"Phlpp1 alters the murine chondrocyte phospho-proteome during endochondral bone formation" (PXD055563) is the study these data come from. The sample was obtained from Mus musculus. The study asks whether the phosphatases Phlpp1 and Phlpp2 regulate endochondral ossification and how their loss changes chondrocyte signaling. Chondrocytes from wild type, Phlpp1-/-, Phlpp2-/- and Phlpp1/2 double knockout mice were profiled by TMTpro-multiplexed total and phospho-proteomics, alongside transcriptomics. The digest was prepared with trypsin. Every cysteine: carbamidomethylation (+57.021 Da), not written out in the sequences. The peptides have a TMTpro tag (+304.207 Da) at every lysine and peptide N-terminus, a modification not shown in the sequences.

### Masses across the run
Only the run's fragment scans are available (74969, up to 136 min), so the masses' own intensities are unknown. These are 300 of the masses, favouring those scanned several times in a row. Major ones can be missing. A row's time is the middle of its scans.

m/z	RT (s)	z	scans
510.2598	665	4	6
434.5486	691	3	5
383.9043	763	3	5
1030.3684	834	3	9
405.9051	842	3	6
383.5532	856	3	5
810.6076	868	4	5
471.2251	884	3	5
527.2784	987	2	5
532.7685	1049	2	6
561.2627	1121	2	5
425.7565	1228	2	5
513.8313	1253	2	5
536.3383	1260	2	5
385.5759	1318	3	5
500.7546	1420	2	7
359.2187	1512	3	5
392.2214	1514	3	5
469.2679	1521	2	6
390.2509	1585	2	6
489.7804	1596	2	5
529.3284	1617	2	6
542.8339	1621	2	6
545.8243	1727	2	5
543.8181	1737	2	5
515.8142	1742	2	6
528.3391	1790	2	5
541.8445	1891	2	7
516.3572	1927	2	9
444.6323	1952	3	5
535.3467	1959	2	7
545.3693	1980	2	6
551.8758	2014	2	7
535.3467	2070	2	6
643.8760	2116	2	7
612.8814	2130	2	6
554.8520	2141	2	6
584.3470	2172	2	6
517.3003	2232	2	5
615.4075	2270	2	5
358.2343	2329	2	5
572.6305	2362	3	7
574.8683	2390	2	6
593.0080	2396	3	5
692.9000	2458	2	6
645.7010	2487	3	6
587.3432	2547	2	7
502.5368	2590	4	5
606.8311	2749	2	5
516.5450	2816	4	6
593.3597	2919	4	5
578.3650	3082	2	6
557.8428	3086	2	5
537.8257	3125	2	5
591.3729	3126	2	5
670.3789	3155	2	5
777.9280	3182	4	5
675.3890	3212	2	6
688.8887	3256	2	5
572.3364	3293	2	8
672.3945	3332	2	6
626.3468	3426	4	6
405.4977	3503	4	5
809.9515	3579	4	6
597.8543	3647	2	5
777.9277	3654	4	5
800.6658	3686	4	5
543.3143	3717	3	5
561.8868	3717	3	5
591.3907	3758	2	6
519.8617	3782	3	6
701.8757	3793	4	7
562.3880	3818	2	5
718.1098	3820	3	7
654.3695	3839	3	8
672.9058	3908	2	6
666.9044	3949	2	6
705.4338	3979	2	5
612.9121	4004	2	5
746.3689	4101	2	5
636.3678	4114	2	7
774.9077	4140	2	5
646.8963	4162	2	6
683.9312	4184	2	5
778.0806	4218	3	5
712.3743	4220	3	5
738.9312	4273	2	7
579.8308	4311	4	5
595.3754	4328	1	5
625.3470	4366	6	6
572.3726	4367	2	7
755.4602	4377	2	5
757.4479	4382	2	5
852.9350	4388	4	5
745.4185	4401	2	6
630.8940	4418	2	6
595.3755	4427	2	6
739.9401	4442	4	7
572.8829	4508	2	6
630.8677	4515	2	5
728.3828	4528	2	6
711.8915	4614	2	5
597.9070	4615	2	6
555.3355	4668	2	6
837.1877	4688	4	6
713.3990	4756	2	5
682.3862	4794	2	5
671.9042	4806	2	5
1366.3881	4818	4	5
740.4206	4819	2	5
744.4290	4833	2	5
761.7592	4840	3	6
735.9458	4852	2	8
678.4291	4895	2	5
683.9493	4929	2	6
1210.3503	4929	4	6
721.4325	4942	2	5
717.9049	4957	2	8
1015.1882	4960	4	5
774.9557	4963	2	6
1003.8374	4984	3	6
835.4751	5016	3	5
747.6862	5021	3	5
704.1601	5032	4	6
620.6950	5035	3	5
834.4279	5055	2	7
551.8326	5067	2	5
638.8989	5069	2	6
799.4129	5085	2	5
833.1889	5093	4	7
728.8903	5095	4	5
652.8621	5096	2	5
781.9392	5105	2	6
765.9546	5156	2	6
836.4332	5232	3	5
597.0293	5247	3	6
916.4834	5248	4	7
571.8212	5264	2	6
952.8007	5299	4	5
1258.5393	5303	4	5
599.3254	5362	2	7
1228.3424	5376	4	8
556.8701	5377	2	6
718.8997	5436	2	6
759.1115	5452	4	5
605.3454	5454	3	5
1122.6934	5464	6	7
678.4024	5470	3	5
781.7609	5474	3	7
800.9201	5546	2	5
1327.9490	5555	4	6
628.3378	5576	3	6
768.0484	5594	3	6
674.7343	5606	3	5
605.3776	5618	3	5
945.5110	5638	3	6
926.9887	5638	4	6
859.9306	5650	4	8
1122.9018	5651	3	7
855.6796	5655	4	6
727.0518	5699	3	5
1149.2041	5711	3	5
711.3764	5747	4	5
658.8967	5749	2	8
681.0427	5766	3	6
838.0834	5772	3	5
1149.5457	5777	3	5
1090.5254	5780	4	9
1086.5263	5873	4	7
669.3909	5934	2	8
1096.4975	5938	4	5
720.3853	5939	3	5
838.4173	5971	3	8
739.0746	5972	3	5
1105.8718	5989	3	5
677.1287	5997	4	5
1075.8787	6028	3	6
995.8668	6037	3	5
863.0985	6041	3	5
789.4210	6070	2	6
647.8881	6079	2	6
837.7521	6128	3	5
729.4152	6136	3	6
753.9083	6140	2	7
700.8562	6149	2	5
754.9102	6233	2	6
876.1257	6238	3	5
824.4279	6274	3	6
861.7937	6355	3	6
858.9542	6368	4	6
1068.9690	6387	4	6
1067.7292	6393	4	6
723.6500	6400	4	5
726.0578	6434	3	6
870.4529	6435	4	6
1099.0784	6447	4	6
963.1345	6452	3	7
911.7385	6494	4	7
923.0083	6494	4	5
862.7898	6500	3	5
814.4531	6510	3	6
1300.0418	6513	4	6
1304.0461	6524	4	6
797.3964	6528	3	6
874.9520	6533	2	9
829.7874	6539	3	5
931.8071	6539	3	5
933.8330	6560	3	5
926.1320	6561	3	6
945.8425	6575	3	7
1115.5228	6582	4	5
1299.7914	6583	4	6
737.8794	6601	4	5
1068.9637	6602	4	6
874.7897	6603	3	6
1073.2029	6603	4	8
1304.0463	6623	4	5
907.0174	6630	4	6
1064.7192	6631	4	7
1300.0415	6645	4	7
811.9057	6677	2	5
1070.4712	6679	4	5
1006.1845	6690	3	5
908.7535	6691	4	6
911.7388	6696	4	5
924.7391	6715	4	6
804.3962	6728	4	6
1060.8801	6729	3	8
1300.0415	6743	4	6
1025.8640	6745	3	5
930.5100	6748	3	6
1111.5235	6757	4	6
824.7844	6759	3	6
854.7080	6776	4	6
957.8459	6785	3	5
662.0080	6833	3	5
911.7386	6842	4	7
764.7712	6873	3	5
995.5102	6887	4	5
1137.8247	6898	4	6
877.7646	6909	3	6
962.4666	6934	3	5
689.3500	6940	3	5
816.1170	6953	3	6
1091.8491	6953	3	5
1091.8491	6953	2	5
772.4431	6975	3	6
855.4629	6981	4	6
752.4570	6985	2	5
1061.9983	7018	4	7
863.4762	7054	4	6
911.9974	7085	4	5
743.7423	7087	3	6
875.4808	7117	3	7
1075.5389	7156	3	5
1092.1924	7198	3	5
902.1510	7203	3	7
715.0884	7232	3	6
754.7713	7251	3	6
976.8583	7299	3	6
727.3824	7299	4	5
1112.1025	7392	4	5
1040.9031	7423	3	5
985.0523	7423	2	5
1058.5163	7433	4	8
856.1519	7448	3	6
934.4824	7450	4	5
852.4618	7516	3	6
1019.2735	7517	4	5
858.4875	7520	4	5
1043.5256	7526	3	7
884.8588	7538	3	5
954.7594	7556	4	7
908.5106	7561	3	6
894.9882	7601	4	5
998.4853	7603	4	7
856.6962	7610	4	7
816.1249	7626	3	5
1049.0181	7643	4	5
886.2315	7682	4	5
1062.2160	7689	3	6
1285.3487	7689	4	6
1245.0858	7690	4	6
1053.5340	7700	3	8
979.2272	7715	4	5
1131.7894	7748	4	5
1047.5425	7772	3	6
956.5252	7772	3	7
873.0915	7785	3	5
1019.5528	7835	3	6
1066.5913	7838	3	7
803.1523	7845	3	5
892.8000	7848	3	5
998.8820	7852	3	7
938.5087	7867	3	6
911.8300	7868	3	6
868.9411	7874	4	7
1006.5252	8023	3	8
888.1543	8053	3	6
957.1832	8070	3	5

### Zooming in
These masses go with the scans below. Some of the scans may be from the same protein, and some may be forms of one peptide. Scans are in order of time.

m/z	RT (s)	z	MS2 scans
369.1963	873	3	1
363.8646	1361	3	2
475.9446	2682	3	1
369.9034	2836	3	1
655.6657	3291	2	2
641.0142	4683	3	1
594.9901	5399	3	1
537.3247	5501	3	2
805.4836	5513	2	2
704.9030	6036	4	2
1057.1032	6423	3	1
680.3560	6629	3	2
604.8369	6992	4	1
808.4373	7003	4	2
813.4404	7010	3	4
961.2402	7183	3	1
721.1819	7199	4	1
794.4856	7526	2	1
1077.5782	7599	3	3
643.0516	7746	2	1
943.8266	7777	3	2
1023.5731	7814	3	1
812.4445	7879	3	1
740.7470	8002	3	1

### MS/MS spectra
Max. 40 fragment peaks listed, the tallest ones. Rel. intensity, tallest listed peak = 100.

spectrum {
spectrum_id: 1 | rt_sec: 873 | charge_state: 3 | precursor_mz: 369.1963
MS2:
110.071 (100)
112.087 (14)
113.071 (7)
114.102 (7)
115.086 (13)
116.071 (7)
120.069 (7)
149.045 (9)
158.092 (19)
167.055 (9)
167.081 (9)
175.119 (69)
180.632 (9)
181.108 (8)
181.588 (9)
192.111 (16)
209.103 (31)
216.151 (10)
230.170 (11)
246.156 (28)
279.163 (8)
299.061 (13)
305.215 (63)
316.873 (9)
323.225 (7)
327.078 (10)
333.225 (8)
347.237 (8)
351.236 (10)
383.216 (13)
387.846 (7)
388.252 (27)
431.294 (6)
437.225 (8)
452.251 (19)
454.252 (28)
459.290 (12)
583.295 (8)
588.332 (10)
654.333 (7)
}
Match: M(ox)AEAHAR, probability 0.99
Peaks accounted for:
- 175.12: y1
- 246.16: y2
- 383.22: y3
- 192.11: y3++
- 454.25: y4
- 583.30: y5
- 654.33: y6
- 452.25: b1
- 158.09: y1-NH3
- 437.23: y4-NH3
- 459.29: b2-CH4SO
- 588.33: b3-CH4SO
- 181.11: int AH-CO
- 209.10: int AH
- 110.07: imm(H)
- 112.09: imm(R-NH3)
- 305.22: whole tag

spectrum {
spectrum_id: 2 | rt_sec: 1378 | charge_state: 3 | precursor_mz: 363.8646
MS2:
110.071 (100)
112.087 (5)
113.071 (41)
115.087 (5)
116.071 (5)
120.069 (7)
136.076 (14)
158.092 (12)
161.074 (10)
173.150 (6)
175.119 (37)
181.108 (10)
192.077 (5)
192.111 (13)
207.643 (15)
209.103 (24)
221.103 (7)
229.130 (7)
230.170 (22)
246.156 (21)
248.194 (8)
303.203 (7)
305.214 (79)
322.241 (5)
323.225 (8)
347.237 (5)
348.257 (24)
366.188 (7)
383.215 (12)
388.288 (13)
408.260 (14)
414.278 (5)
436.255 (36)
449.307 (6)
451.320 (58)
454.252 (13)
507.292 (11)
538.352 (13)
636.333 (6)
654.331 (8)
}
Against scan 1, this peptide measures about 16.00 Da lighter. Shared peaks include that scan's y1, y2, y3, y3++, y4 and y6. Moved by the same mass: that scan's b1 to 436.26.
Match: MAEAHAR, probability 0.99
Peaks accounted for:
- 175.12: y1
- 246.16: y2
- 383.22: y3
- 192.11: y3++
- 454.25: y4
- 654.33: y6
- 436.26: b1
- 507.29: b2
- 636.33: b3
- 158.09: y1-NH3
- 229.13: y2-NH3
- 366.19: y3-NH3
- 408.26: a1
- 181.11: int AH-CO
- 209.10: int AH
- 110.07: imm(H)
- 112.09: imm(R-NH3)
- 305.21: whole tag

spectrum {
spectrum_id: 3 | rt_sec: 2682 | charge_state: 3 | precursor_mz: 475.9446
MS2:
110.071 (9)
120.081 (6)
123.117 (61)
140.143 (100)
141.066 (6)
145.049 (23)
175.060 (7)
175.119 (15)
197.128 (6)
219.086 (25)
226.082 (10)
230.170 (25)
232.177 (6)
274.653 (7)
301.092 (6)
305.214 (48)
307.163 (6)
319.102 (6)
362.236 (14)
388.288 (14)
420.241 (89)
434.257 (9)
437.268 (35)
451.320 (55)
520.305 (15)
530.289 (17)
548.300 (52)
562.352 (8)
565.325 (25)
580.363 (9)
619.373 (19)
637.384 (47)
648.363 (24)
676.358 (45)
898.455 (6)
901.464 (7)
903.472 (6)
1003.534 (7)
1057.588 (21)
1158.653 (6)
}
Match: DQQIGEK, probability 0.99
Peaks accounted for:
- 451.32: y1
- 580.36: y2
- 637.38: y3
- 420.24: b1
- 548.30: b2
- 676.36: b3
- 562.35: y2-H2O
- 619.37: y3-H2O
- 530.29: b2-H2O
- 520.31: a2
- 648.36: a3
- 305.21: whole tag

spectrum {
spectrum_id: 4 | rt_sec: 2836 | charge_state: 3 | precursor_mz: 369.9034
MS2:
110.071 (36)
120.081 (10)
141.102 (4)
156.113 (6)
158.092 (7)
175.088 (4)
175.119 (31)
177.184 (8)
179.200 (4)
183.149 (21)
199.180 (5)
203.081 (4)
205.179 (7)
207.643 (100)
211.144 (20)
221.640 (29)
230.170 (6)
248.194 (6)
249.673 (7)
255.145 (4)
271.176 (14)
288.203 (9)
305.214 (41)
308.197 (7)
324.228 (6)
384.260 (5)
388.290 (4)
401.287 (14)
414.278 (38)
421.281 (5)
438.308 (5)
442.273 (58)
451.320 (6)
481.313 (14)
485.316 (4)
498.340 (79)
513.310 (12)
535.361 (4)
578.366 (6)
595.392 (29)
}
Match: HAPPLLR, probability 0.99
Peaks accounted for:
- 175.12: y1
- 288.20: y2
- 401.29: y3
- 498.34: y4
- 249.67: y4++
- 595.39: y5
- 442.27: b1
- 221.64: b1++
- 513.31: b2
- 158.09: y1-NH3
- 271.18: y2-NH3
- 384.26: y3-NH3
- 481.31: y4-NH3
- 578.37: y5-NH3
- 414.28: a1
- 485.32: a2
- 183.15: int PL-CO
- 211.14: int PL
- 308.20: int PPL
- 324.23: int PLL
- 421.28: int PPLL
- 110.07: imm(H)
- 305.21: whole tag

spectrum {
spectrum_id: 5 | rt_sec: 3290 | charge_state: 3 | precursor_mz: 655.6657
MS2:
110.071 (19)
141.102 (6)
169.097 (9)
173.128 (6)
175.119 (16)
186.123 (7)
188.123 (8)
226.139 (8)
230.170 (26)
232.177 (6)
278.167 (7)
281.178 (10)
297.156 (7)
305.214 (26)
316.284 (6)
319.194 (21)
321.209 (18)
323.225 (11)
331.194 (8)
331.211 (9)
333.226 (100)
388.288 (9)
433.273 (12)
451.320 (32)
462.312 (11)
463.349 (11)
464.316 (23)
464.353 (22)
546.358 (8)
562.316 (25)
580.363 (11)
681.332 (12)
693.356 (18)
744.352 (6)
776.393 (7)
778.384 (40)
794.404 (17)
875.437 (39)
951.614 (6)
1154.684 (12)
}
Match: QEMTPAQPPGSSFQR, probability 0.99
Peaks accounted for:
- 175.12: y1
- 681.33: y6
- 778.38: y7
- 875.44: y8
- 433.27: b1
- 562.32: b2
- 693.36: b3
- 794.40: b4
- 776.39: b4-H2O
- 297.16: int PAQ
- 305.21: whole tag

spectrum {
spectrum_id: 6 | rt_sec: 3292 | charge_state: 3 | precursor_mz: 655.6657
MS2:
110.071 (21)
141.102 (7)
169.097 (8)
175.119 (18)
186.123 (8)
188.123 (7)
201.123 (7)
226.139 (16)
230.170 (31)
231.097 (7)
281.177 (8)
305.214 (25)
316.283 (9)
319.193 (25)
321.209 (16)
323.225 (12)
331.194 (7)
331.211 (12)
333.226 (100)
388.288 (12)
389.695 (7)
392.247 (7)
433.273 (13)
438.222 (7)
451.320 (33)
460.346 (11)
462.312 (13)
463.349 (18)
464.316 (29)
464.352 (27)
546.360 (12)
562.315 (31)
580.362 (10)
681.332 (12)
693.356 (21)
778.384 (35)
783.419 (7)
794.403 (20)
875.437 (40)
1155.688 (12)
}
Same precursor as scan 5 and at about the same time. The peaks in common include scan 5's b1, b2, b3, b4, y1, y6, y7 and y8.
Match: QEMTPAQPPGSSFQR, probability 0.99
Peaks accounted for:
- 175.12: y1
- 681.33: y6
- 778.38: y7
- 389.70: y7++
- 875.44: y8
- 438.22: y8++
- 433.27: b1
- 562.32: b2
- 693.36: b3
- 794.40: b4
- 305.21: whole tag

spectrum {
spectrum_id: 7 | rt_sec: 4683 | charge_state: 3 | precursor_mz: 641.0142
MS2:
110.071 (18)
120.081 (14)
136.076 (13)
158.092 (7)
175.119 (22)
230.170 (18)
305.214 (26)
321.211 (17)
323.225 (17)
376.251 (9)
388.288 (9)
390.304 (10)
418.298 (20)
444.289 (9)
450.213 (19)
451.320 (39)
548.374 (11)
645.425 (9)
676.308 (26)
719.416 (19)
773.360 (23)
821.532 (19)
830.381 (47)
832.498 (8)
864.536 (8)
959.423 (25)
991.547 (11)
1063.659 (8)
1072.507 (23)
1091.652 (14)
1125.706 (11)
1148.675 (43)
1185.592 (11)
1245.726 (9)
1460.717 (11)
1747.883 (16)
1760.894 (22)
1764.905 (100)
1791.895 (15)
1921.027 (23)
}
Match: RFQILEGPPESMGR, probability 0.99
Peaks accounted for:
- 175.12: y1
- 450.21: y4
- 676.31: y6
- 773.36: y7
- 830.38: y8
- 959.42: y9
- 1072.51: y10
- 1185.59: y11
- 1460.72: y13
- 1091.65: b6
- 1148.68: b7
- 1245.73: b8
- 158.09: y1-NH3
- 719.42: b3-NH3
- 832.50: b4-NH3
- 1063.66: a6
- 1921.03: prec
- 120.08: imm(F)
- 305.21: whole tag

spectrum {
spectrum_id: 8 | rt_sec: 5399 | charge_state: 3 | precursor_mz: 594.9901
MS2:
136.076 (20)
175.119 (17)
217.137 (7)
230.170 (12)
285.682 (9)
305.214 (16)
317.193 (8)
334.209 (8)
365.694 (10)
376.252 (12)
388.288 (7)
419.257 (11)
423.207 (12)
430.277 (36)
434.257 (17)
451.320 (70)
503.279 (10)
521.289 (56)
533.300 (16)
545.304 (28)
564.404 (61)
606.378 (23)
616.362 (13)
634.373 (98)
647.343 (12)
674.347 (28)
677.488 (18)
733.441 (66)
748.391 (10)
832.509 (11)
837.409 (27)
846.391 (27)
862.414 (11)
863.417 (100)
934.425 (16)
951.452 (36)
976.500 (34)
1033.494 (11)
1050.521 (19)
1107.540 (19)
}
Match: ESLVVNYEDLAAR, probability 0.99
Peaks accounted for:
- 175.12: y1
- 317.19: y3
- 430.28: y4
- 545.30: y5
- 674.35: y6
- 837.41: y7
- 951.45: y8
- 1050.52: y9
- 434.26: b1
- 521.29: b2
- 634.37: b3
- 733.44: b4
- 832.51: b5
- 934.43: y8-NH3
- 1033.49: y9-NH3
- 503.28: b2-H2O
- 616.36: b3-H2O
- 606.38: a3
- 136.08: imm(Y)
- 305.21: whole tag

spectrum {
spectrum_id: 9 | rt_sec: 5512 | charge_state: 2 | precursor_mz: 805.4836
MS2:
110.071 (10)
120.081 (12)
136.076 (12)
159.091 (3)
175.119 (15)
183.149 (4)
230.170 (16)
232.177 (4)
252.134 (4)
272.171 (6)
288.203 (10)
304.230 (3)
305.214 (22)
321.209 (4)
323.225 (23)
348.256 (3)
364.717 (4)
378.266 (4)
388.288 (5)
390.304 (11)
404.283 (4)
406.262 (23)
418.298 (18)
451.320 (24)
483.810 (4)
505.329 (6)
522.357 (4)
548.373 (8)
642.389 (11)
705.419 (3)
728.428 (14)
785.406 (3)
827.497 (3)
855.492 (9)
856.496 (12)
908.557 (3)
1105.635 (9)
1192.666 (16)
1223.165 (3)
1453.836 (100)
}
Match: ISHLPLVEELR, probability 0.99
Peaks accounted for:
- 175.12: y1
- 288.20: y2
- 855.49: y7
- 1105.64: y9
- 1192.67: y10
- 418.30: b1
- 505.33: b2
- 642.39: b3
- 390.30: a1
- 110.07: imm(H)
- 305.21: whole tag

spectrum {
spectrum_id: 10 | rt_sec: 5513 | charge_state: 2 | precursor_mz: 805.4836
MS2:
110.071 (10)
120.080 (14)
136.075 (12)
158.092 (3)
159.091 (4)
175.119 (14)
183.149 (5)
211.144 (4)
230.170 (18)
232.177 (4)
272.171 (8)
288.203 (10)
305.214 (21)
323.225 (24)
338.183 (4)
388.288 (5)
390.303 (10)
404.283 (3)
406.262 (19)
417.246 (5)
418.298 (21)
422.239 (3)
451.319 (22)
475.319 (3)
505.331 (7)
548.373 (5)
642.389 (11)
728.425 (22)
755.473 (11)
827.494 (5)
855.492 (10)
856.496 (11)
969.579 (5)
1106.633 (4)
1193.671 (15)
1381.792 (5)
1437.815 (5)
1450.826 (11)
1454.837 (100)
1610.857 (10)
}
The same precursor as scan 9 and at about the same time. The peaks in common include that scan's b1, b2, b3, y1, y2 and y7.
Match: ISHLPLVEELR, probability 0.99
Peaks accounted for:
- 175.12: y1
- 288.20: y2
- 417.25: y3
- 855.49: y7
- 418.30: b1
- 505.33: b2
- 642.39: b3
- 755.47: b4
- 158.09: y1-NH3
- 390.30: a1
- 338.18: int SHL
- 110.07: imm(H)
- 305.21: whole tag

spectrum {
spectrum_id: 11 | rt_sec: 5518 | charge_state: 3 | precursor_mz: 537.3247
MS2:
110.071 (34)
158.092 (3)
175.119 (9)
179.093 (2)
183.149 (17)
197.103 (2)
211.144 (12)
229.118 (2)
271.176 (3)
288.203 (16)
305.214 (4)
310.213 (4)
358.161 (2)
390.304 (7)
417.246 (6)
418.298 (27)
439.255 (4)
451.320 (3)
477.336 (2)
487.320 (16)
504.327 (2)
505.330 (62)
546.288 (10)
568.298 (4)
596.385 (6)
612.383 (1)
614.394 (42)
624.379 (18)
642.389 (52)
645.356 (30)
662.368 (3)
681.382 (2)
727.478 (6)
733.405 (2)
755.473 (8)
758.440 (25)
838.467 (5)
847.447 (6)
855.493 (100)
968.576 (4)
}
The same neutral mass as scan 9, in a different charge state and at about the same time. Shared peaks include scan 9's b1, b2, b3, y1, y2 and y7.
Match: ISHLPLVEELR, probability 0.99
Peaks accounted for:
- 175.12: y1
- 288.20: y2
- 417.25: y3
- 546.29: y4
- 645.36: y5
- 758.44: y6
- 855.49: y7
- 968.58: y8
- 418.30: b1
- 505.33: b2
- 642.39: b3
- 755.47: b4
- 158.09: y1-NH3
- 271.18: y2-NH3
- 838.47: y7-NH3
- 487.32: b2-H2O
- 624.38: b3-H2O
- 390.30: a1
- 477.34: a2
- 614.39: a3
- 727.48: a4
- 183.15: int LP-CO
- 211.14: int LP
- 229.12: int VE
- 310.21: int PLV
- 358.16: int VEE
- 439.26: int PLVE
- 568.30: int PLVEE
- 681.38: int PLVEEL
- 110.07: imm(H)
- 305.21: whole tag

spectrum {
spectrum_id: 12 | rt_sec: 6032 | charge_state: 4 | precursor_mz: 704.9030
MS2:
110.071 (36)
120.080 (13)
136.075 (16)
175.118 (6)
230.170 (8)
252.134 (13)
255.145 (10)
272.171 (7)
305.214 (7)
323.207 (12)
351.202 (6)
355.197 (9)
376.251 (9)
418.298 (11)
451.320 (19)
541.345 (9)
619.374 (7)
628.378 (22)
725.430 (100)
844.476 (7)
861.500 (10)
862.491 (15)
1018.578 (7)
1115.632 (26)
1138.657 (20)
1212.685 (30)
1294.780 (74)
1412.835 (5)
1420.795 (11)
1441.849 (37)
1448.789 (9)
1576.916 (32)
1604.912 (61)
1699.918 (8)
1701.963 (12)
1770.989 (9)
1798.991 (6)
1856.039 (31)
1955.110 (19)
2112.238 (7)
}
Match: LLQGRPPLDFYPPGVHPSGLVPR, probability 0.99
Peaks accounted for:
- 175.12: y1
- 272.17: y2
- 541.35: y5
- 628.38: y6
- 725.43: y7
- 862.49: y8
- 1018.58: y10
- 1115.63: y11
- 1212.69: y12
- 418.30: b1
- 1294.78: b9
- 1441.85: b10
- 1604.91: b11
- 1701.96: b12
- 1856.04: b14
- 1955.11: b15
- 255.15: y2-NH3
- 844.48: y8-H2O
- 1576.92: a11
- 252.13: int PPG
- 351.20: int PPGV
- 355.20: int PSGL
- 110.07: imm(H)
- 120.08: imm(F)
- 136.08: imm(Y)
- 305.21: whole tag

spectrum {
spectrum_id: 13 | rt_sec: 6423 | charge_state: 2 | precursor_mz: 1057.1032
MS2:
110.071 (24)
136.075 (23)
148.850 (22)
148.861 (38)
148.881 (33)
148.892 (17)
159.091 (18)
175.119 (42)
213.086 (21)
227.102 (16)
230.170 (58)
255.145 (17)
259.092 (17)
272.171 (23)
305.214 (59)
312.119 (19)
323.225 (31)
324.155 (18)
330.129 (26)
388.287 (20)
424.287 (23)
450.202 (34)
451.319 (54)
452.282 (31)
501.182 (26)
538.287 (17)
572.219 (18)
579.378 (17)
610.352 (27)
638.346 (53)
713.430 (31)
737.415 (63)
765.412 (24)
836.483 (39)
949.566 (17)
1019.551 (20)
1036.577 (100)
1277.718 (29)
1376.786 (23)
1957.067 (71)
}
Match: FGEVVLQPPELTVQPR, probability 0.99
Peaks accounted for:
- 175.12: y1
- 272.17: y2
- 713.43: y6
- 1036.58: y9
- 1277.72: y11
- 1376.79: y12
- 452.28: b1
- 638.35: b3
- 737.42: b4
- 836.48: b5
- 949.57: b6
- 255.15: y2-NH3
- 1019.55: y9-NH3
- 424.29: a1
- 610.35: a3
- 227.10: int PE
- 324.16: int PPE
- 538.29: int PPELT
- 305.21: whole tag

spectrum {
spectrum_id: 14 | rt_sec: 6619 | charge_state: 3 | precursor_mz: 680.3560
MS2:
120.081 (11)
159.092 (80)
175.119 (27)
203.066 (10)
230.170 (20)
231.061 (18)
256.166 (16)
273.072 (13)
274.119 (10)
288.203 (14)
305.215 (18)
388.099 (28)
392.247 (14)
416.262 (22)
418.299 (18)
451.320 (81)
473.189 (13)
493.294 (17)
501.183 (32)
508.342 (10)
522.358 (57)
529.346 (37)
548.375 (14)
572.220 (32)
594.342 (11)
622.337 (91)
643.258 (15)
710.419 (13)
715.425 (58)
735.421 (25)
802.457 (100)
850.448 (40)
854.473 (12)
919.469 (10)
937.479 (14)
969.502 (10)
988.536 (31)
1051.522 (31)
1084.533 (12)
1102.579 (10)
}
Match: STELDSNWSWLQLR, probability 0.99
Peaks accounted for:
- 175.12: y1
- 288.20: y2
- 416.26: y3
- 529.35: y4
- 715.43: y5
- 802.46: y6
- 988.54: y7
- 1102.58: y8
- 392.25: b1
- 493.29: b2
- 622.34: b3
- 735.42: b4
- 850.45: b5
- 937.48: b6
- 1051.52: b7
- 919.47: b6-H2O
- 594.34: a3
- 203.07: int DS
- 274.12: int WS
- 159.09: imm(W)
- 305.22: whole tag

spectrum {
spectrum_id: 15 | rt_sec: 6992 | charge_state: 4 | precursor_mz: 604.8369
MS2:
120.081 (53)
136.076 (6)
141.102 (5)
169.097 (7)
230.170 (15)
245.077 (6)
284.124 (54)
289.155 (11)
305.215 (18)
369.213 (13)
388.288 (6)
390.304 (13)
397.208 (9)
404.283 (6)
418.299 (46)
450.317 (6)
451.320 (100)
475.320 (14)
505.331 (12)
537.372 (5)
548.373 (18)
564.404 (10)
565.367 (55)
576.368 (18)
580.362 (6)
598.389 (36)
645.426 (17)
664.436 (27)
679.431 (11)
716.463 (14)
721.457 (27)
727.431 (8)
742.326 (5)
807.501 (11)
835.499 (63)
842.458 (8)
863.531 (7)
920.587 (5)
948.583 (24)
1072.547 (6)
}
Match: LFVGNLPADITEDEFK, probability 0.99
Peaks accounted for:
- 451.32: y1
- 598.39: y2
- 727.43: y3
- 842.46: y4
- 1072.55: y6
- 418.30: b1
- 565.37: b2
- 664.44: b3
- 721.46: b4
- 835.50: b5
- 948.58: b6
- 390.30: a1
- 537.37: a2
- 807.50: a5
- 920.59: a6
- 141.10: int PA-CO
- 169.10: int PA
- 245.08: int ED
- 284.12: int PAD
- 397.21: int LPAD
- 120.08: imm(F)
- 305.22: whole tag

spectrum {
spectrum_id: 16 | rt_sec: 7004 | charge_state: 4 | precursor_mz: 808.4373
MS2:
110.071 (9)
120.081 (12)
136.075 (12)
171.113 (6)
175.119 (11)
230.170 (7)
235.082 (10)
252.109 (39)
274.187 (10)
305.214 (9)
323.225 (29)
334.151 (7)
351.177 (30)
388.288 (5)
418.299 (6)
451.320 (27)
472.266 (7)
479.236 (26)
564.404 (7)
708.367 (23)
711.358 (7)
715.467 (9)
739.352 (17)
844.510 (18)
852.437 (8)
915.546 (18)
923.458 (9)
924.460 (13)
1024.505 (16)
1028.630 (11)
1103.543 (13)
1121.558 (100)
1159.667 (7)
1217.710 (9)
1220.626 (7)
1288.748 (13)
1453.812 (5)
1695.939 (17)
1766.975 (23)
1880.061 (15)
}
Match: NHVQPYIPSILEALMVPTSQGFTEVR, probability 0.90
Peaks accounted for:
- 175.12: y1
- 274.19: y2
- 708.37: y6
- 923.46: y8
- 1024.51: y9
- 1121.56: y10
- 1220.63: y11
- 1453.81: b10
- 1695.94: b12
- 1766.98: b13
- 1880.06: b14
- 1103.54: y10-H2O
- 110.07: imm(H)
- 120.08: imm(F)
- 136.08: imm(Y)
- 305.21: whole tag

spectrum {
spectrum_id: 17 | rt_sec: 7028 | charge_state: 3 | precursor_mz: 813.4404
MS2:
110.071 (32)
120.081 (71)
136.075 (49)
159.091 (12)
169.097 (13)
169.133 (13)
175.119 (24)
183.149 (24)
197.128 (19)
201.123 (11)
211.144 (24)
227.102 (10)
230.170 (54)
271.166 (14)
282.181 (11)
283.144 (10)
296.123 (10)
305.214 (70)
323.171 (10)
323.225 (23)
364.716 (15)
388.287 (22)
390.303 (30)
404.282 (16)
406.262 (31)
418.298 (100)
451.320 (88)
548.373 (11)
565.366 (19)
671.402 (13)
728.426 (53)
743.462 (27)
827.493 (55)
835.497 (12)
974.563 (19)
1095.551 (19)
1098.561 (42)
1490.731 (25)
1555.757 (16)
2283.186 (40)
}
Match: LFVGNLPADITEDEFK + a sodium ion in place of a proton (+21.982 Da) (site open), probability 0.40
Peaks accounted for:
- 451.32: y1
- 1490.73: y10
- 418.30: b1
- 565.37: b2
- 835.50: b5
- 390.30: a1
- 282.18: int LPA
- 120.08: imm(F)
- 305.21: whole tag

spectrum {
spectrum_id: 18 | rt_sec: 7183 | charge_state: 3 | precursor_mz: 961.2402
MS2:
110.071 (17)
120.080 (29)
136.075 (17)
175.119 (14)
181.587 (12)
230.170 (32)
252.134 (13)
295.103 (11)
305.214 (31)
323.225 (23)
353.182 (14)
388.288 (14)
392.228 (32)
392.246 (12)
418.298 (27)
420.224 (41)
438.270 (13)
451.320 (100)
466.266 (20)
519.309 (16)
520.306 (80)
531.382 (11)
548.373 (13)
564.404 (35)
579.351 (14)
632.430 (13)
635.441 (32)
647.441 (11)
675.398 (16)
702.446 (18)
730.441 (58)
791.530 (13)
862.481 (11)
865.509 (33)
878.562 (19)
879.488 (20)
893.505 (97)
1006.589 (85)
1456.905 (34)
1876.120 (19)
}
Match: SQPLYLPPGPAPPSALLSGVALK, probability 0.99
Peaks accounted for:
- 451.32: y1
- 564.40: y2
- 635.44: y3
- 791.53: y5
- 878.56: y6
- 1456.91: y12
- 1876.12: y17
- 392.25: b1
- 520.31: b2
- 730.44: b4
- 893.51: b5
- 1006.59: b6
- 702.45: a4
- 865.51: a5
- 252.13: int PPG
- 353.18: int APPS
- 420.22: int PPGPA
- 466.27: int PPSAL
- 579.35: int PPSALL
- 136.08: imm(Y)
- 305.21: whole tag

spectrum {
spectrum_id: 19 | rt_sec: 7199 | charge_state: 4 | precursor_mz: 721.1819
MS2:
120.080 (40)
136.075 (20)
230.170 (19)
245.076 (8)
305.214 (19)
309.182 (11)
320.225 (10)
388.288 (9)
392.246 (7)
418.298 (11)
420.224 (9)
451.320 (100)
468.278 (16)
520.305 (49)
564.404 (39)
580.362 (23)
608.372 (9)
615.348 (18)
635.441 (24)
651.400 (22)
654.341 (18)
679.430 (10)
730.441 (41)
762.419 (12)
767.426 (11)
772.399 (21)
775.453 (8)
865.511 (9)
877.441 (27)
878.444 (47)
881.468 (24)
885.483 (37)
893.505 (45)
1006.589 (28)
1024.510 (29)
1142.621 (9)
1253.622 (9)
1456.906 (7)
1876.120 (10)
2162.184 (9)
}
Same neutral mass as scan 18, at another charge and at about the same time. The peaks in common include scan 18's b4, b5, b6, y1, y2, y3, y12 and y17.
Match: SQPLYLPPGPAPPSALLSGVALK, probability 0.90
Peaks accounted for:
- 451.32: y1
- 564.40: y2
- 635.44: y3
- 1456.91: y12
- 1876.12: y17
- 392.25: b1
- 520.31: b2
- 730.44: b4
- 893.51: b5
- 1006.59: b6
- 865.51: a5
- 420.22: int PPGPA
- 136.08: imm(Y)
- 305.21: whole tag
Likely interfering peptide: YFFDFLDEQAEK [z=3] - y2 580.36, b2 615.35, y3 651.40, b3 762.42, b4 877.44, b5 1024.51

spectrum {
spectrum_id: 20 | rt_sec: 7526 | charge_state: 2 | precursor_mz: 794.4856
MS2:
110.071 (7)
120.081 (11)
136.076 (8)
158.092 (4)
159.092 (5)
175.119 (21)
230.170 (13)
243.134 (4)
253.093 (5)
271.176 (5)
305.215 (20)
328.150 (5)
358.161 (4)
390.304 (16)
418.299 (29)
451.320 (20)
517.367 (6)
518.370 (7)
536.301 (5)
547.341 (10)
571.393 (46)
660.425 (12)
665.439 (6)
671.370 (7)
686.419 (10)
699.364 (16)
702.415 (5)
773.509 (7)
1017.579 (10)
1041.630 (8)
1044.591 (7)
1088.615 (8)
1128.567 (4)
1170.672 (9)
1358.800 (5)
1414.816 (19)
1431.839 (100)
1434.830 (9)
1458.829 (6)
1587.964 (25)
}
Match: IELLEDALVLR, probability 0.99
Peaks accounted for:
- 175.12: y1
- 571.39: y5
- 686.42: y6
- 1041.63: y9
- 1170.67: y10
- 418.30: b1
- 547.34: b2
- 660.43: b3
- 773.51: b4
- 1017.58: b6
- 1088.62: b7
- 158.09: y1-NH3
- 271.18: y2-NH3
- 390.30: a1
- 1587.96: prec
- 358.16: int LED
- 305.22: whole tag

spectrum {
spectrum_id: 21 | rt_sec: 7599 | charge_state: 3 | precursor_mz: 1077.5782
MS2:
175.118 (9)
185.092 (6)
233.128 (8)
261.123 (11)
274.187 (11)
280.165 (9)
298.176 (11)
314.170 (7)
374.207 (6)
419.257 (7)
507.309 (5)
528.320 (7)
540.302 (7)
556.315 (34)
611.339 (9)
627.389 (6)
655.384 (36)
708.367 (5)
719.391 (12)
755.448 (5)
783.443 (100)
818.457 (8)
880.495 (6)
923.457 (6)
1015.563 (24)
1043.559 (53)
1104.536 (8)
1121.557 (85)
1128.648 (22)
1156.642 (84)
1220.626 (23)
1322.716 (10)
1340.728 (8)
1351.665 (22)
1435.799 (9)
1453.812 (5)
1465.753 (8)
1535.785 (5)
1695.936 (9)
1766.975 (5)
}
Same neutral mass as scan 16, in a different charge state, but 10 min later. The peaks in common include scan 16's b12, b13, y1, y2, y6, y8, y10 and y11.
Match: NHVQPYIPSILEALMVPTSQGFTEVR, probability 0.99
Peaks accounted for:
- 175.12: y1
- 274.19: y2
- 708.37: y6
- 923.46: y8
- 1121.56: y10
- 1220.63: y11
- 1351.67: y12
- 1535.79: y14
- 419.26: b1
- 556.32: b2
- 655.38: b3
- 783.44: b4
- 880.50: b5
- 1043.56: b6
- 1156.64: b7
- 1340.73: b9
- 1453.81: b10
- 1695.94: b12
- 1766.98: b13
- 1104.54: y10-NH3
- 1322.72: b9-H2O
- 1435.80: b10-H2O
- 528.32: a2
- 627.39: a3
- 755.45: a4
- 1015.56: a6
- 1128.65: a7
- 185.09: int PS
- 233.13: int PY-CO
- 261.12: int PY
- 280.17: int IPS-H2O
- 298.18: int IPS
- 314.17: int LEA
- 374.21: int PYI
- 540.30: int PSILE
- 611.34: int PSILEA

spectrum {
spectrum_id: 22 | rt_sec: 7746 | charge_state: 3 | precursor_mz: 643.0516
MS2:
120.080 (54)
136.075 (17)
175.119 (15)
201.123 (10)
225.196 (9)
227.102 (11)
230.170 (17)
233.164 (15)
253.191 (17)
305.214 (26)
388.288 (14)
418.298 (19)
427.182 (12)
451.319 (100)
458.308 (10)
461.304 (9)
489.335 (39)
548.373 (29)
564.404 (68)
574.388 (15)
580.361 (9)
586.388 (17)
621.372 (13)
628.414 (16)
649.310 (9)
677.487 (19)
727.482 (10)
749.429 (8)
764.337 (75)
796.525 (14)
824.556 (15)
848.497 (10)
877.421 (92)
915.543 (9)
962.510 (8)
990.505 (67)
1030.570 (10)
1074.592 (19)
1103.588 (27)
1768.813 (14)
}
Match: DNN(deam)DLLLFILK, probability 0.55; else DN(deam)NDLLLFILK, probability 0.45
The peaks do not settle the modification site.
Peaks accounted for, assuming the first:
- 451.32: y1
- 564.40: y2
- 677.49: y3
- 824.56: y4
- 649.31: b3
- 764.34: b4
- 877.42: b5
- 990.51: b6
- 1103.59: b7
- 962.51: a6
- 120.08: imm(F)
- 305.21: whole tag

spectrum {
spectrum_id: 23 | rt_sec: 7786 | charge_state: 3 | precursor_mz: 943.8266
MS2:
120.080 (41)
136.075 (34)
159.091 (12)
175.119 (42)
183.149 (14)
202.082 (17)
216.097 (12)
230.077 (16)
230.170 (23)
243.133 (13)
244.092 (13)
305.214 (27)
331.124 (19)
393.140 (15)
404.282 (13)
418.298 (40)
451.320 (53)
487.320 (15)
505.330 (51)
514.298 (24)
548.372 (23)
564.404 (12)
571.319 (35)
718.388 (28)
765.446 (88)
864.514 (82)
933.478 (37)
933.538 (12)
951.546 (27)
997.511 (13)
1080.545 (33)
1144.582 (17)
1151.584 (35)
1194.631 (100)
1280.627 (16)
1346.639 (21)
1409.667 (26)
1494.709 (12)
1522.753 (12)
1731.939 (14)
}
Match: LSPYVSNELLEEAFSQFGPIER, probability 0.99
Peaks accounted for:
- 175.12: y1
- 514.30: y4
- 571.32: y5
- 718.39: y6
- 933.48: y8
- 1080.55: y9
- 1151.58: y10
- 1280.63: y11
- 1409.67: y12
- 1522.75: y13
- 418.30: b1
- 505.33: b2
- 765.45: b4
- 864.51: b5
- 951.55: b6
- 1194.63: b8
- 487.32: b2-H2O
- 933.54: b6-H2O
- 202.08: int SN
- 216.10: int SQ
- 243.13: int EL
- 244.09: int NE
- 331.12: int SNE
- 120.08: imm(F)
- 136.08: imm(Y)
- 305.21: whole tag

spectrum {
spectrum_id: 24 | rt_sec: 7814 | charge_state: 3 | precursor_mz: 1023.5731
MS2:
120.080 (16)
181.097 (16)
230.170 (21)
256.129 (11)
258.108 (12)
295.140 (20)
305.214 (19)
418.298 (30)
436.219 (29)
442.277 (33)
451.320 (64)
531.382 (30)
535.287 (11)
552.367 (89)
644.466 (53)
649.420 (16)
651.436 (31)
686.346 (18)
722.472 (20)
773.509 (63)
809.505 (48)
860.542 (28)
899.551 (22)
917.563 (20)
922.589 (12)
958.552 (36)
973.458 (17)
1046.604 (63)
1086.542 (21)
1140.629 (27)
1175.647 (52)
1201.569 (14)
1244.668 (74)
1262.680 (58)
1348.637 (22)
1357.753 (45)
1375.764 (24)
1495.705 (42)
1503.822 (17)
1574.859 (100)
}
Match: LLLESGEESLQAMALEQISAVTK, probability 0.99
Peaks accounted for:
- 451.32: y1
- 552.37: y2
- 651.44: y3
- 722.47: y4
- 809.51: y5
- 922.59: y6
- 418.30: b1
- 531.38: b2
- 644.47: b3
- 773.51: b4
- 860.54: b5
- 917.56: b6
- 1046.60: b7
- 1175.65: b8
- 1262.68: b9
- 1375.76: b10
- 1503.82: b11
- 1574.86: b12
- 899.55: b6-H2O
- 1244.67: b9-H2O
- 1357.75: b10-H2O
- 258.11: int EQ
- 305.21: whole tag

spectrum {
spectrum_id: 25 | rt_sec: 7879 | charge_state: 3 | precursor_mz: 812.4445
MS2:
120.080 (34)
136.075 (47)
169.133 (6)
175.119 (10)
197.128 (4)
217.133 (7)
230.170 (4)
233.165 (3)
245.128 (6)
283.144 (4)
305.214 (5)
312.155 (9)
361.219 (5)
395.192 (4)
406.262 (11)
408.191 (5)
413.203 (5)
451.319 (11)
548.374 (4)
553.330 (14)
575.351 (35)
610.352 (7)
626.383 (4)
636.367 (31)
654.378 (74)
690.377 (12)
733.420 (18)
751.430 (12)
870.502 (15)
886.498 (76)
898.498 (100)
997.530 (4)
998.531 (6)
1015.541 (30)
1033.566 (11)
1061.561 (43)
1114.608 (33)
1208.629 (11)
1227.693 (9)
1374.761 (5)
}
Match: TFTPFYFLVEPVDTLSVR, probability 0.99
Peaks accounted for:
- 175.12: y1
- 361.22: y3
- 575.35: y5
- 690.38: y6
- 886.50: y8
- 1015.54: y9
- 1114.61: y10
- 1227.69: y11
- 1374.76: y12
- 406.26: b1
- 553.33: b2
- 654.38: b3
- 751.43: b4
- 898.50: b5
- 1061.56: b6
- 1208.63: b7
- 997.53: y9-H2O
- 636.37: b3-H2O
- 733.42: b4-H2O
- 626.38: a3
- 870.50: a5
- 1033.57: a6
- 169.13: int PV-CO
- 197.13: int PV
- 217.13: int PF-CO
- 245.13: int PF
- 312.16: int PVD
- 408.19: int PFY
- 413.20: int PVDT
- 120.08: imm(F)
- 136.08: imm(Y)
- 305.21: whole tag

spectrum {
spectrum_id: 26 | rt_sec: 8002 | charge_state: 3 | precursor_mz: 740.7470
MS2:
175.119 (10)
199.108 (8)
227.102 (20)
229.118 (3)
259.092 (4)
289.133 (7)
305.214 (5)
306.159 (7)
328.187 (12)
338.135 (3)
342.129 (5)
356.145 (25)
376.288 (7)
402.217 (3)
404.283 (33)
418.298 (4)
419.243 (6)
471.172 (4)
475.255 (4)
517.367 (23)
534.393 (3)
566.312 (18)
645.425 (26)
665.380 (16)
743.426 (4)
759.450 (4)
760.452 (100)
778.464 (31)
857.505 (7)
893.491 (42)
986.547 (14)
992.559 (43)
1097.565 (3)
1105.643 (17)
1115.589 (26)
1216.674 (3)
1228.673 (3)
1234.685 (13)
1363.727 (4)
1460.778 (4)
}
Match: VLQDPEEIVDLVFLMR, probability 0.99
Peaks accounted for:
- 175.12: y1
- 306.16: y2
- 419.24: y3
- 566.31: y4
- 665.38: y5
- 778.46: y6
- 893.49: y7
- 992.56: y8
- 1105.64: y9
- 1234.69: y10
- 1363.73: y11
- 1460.78: y12
- 404.28: b1
- 517.37: b2
- 645.43: b3
- 760.45: b4
- 857.51: b5
- 986.55: b6
- 1115.59: b7
- 1228.67: b8
- 289.13: y2-NH3
- 402.22: y3-NH3
- 1216.67: y10-H2O
- 743.43: b4-NH3
- 376.29: a1
- 199.11: int PE-CO
- 227.10: int PE
- 229.12: int DL
- 259.09: int EE
- 328.19: int IVD
- 338.14: int PEE-H2O
- 342.13: int DPE
- 356.15: int PEE
- 471.17: int DPEE
- 475.26: int DLVF
- 305.21: whole tag

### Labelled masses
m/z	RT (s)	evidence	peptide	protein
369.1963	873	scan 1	M(ox)AEAHAR	Mcm2
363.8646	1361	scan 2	MAEAHAR	Mcm2
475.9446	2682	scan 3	DQQIGEK	Mcm2
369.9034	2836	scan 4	HAPPLLR	Prrc2a
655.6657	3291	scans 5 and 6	QEMTPAQPPGSSFQR	Ccdc137
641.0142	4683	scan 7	RFQILEGPPESMGR	Gdi1
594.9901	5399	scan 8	ESLVVNYEDLAAR	Mcm2
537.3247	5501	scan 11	ISHLPLVEELR	Mcm2
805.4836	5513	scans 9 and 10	ISHLPLVEELR	Mcm2
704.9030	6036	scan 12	LLQGRPPLDFYPPGVHPSGLVPR	Prrc2a
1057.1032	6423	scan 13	FGEVVLQPPELTVQPR	Ccdc137
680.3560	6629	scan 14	STELDSNWSWLQLR	Arfgap2
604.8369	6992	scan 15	LFVGNLPADITEDEFK	Sfpq
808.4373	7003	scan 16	NHVQPYIPSILEALMVPTSQGFTEVR	Niban2
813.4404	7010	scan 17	LFVGNLPADITEDEFK, carrying a sodium ion in place of a proton (+21.982 Da) at an undetermined site (only a guess)	Sfpq, if the peptide is right
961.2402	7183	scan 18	SQPLYLPPGPAPPSALLSGVALK	Prrc2a
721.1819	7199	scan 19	SQPLYLPPGPAPPSALLSGVALK	Prrc2a
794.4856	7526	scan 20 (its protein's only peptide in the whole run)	IELLEDALVLR	Snap47 (rests on one peptide)
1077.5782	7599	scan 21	NHVQPYIPSILEALMVPTSQGFTEVR	Niban2
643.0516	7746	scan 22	DNN(deam)DLLLFILK (site uncertain)	Mcm2
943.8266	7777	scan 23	LSPYVSNELLEEAFSQFGPIER	Sfpq
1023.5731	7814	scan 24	LLLESGEESLQAMALEQISAVTK	Nbas
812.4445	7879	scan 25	TFTPFYFLVEPVDTLSVR	Neo1
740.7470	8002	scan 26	VLQDPEEIVDLVFLMR	Neo1

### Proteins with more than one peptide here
- Scans 1, 2, 3, 8, 9, 10, 11 and 22: 5 peptides of DNA replication licensing factor MCM2 (Mcm2, P97310). These scans cover residues 228-240, 285-295, 470-476, 773-779 and 827-837 of its 904 residues.
- Scans 4, 12, 18 and 19: 3 peptides of Protein PRRC2A (Prrc2a, Q7TSC1). These scans cover residues 734-756, 772-778 and 1877-1899 of its 2158 residues.
- Scans 5, 6 and 13: 2 peptides of Coiled-coil domain-containing protein 137 (Ccdc137, Q8R0K4). These scans cover residues 196-211 and 270-284 of its 290 residues.
- Scans 15 and 23: 2 peptides of Splicing factor, proline- and glutamine-rich (Sfpq, Q8VIJ6). These scans cover residues 291-306 and 370-391 of its 699 residues. Scan 17 may belong here too.
- Scans 25 and 26: 2 peptides of Neogenin (Neo1, P97798). These scans cover residues 60-77 and 250-265 of its 1492 residues.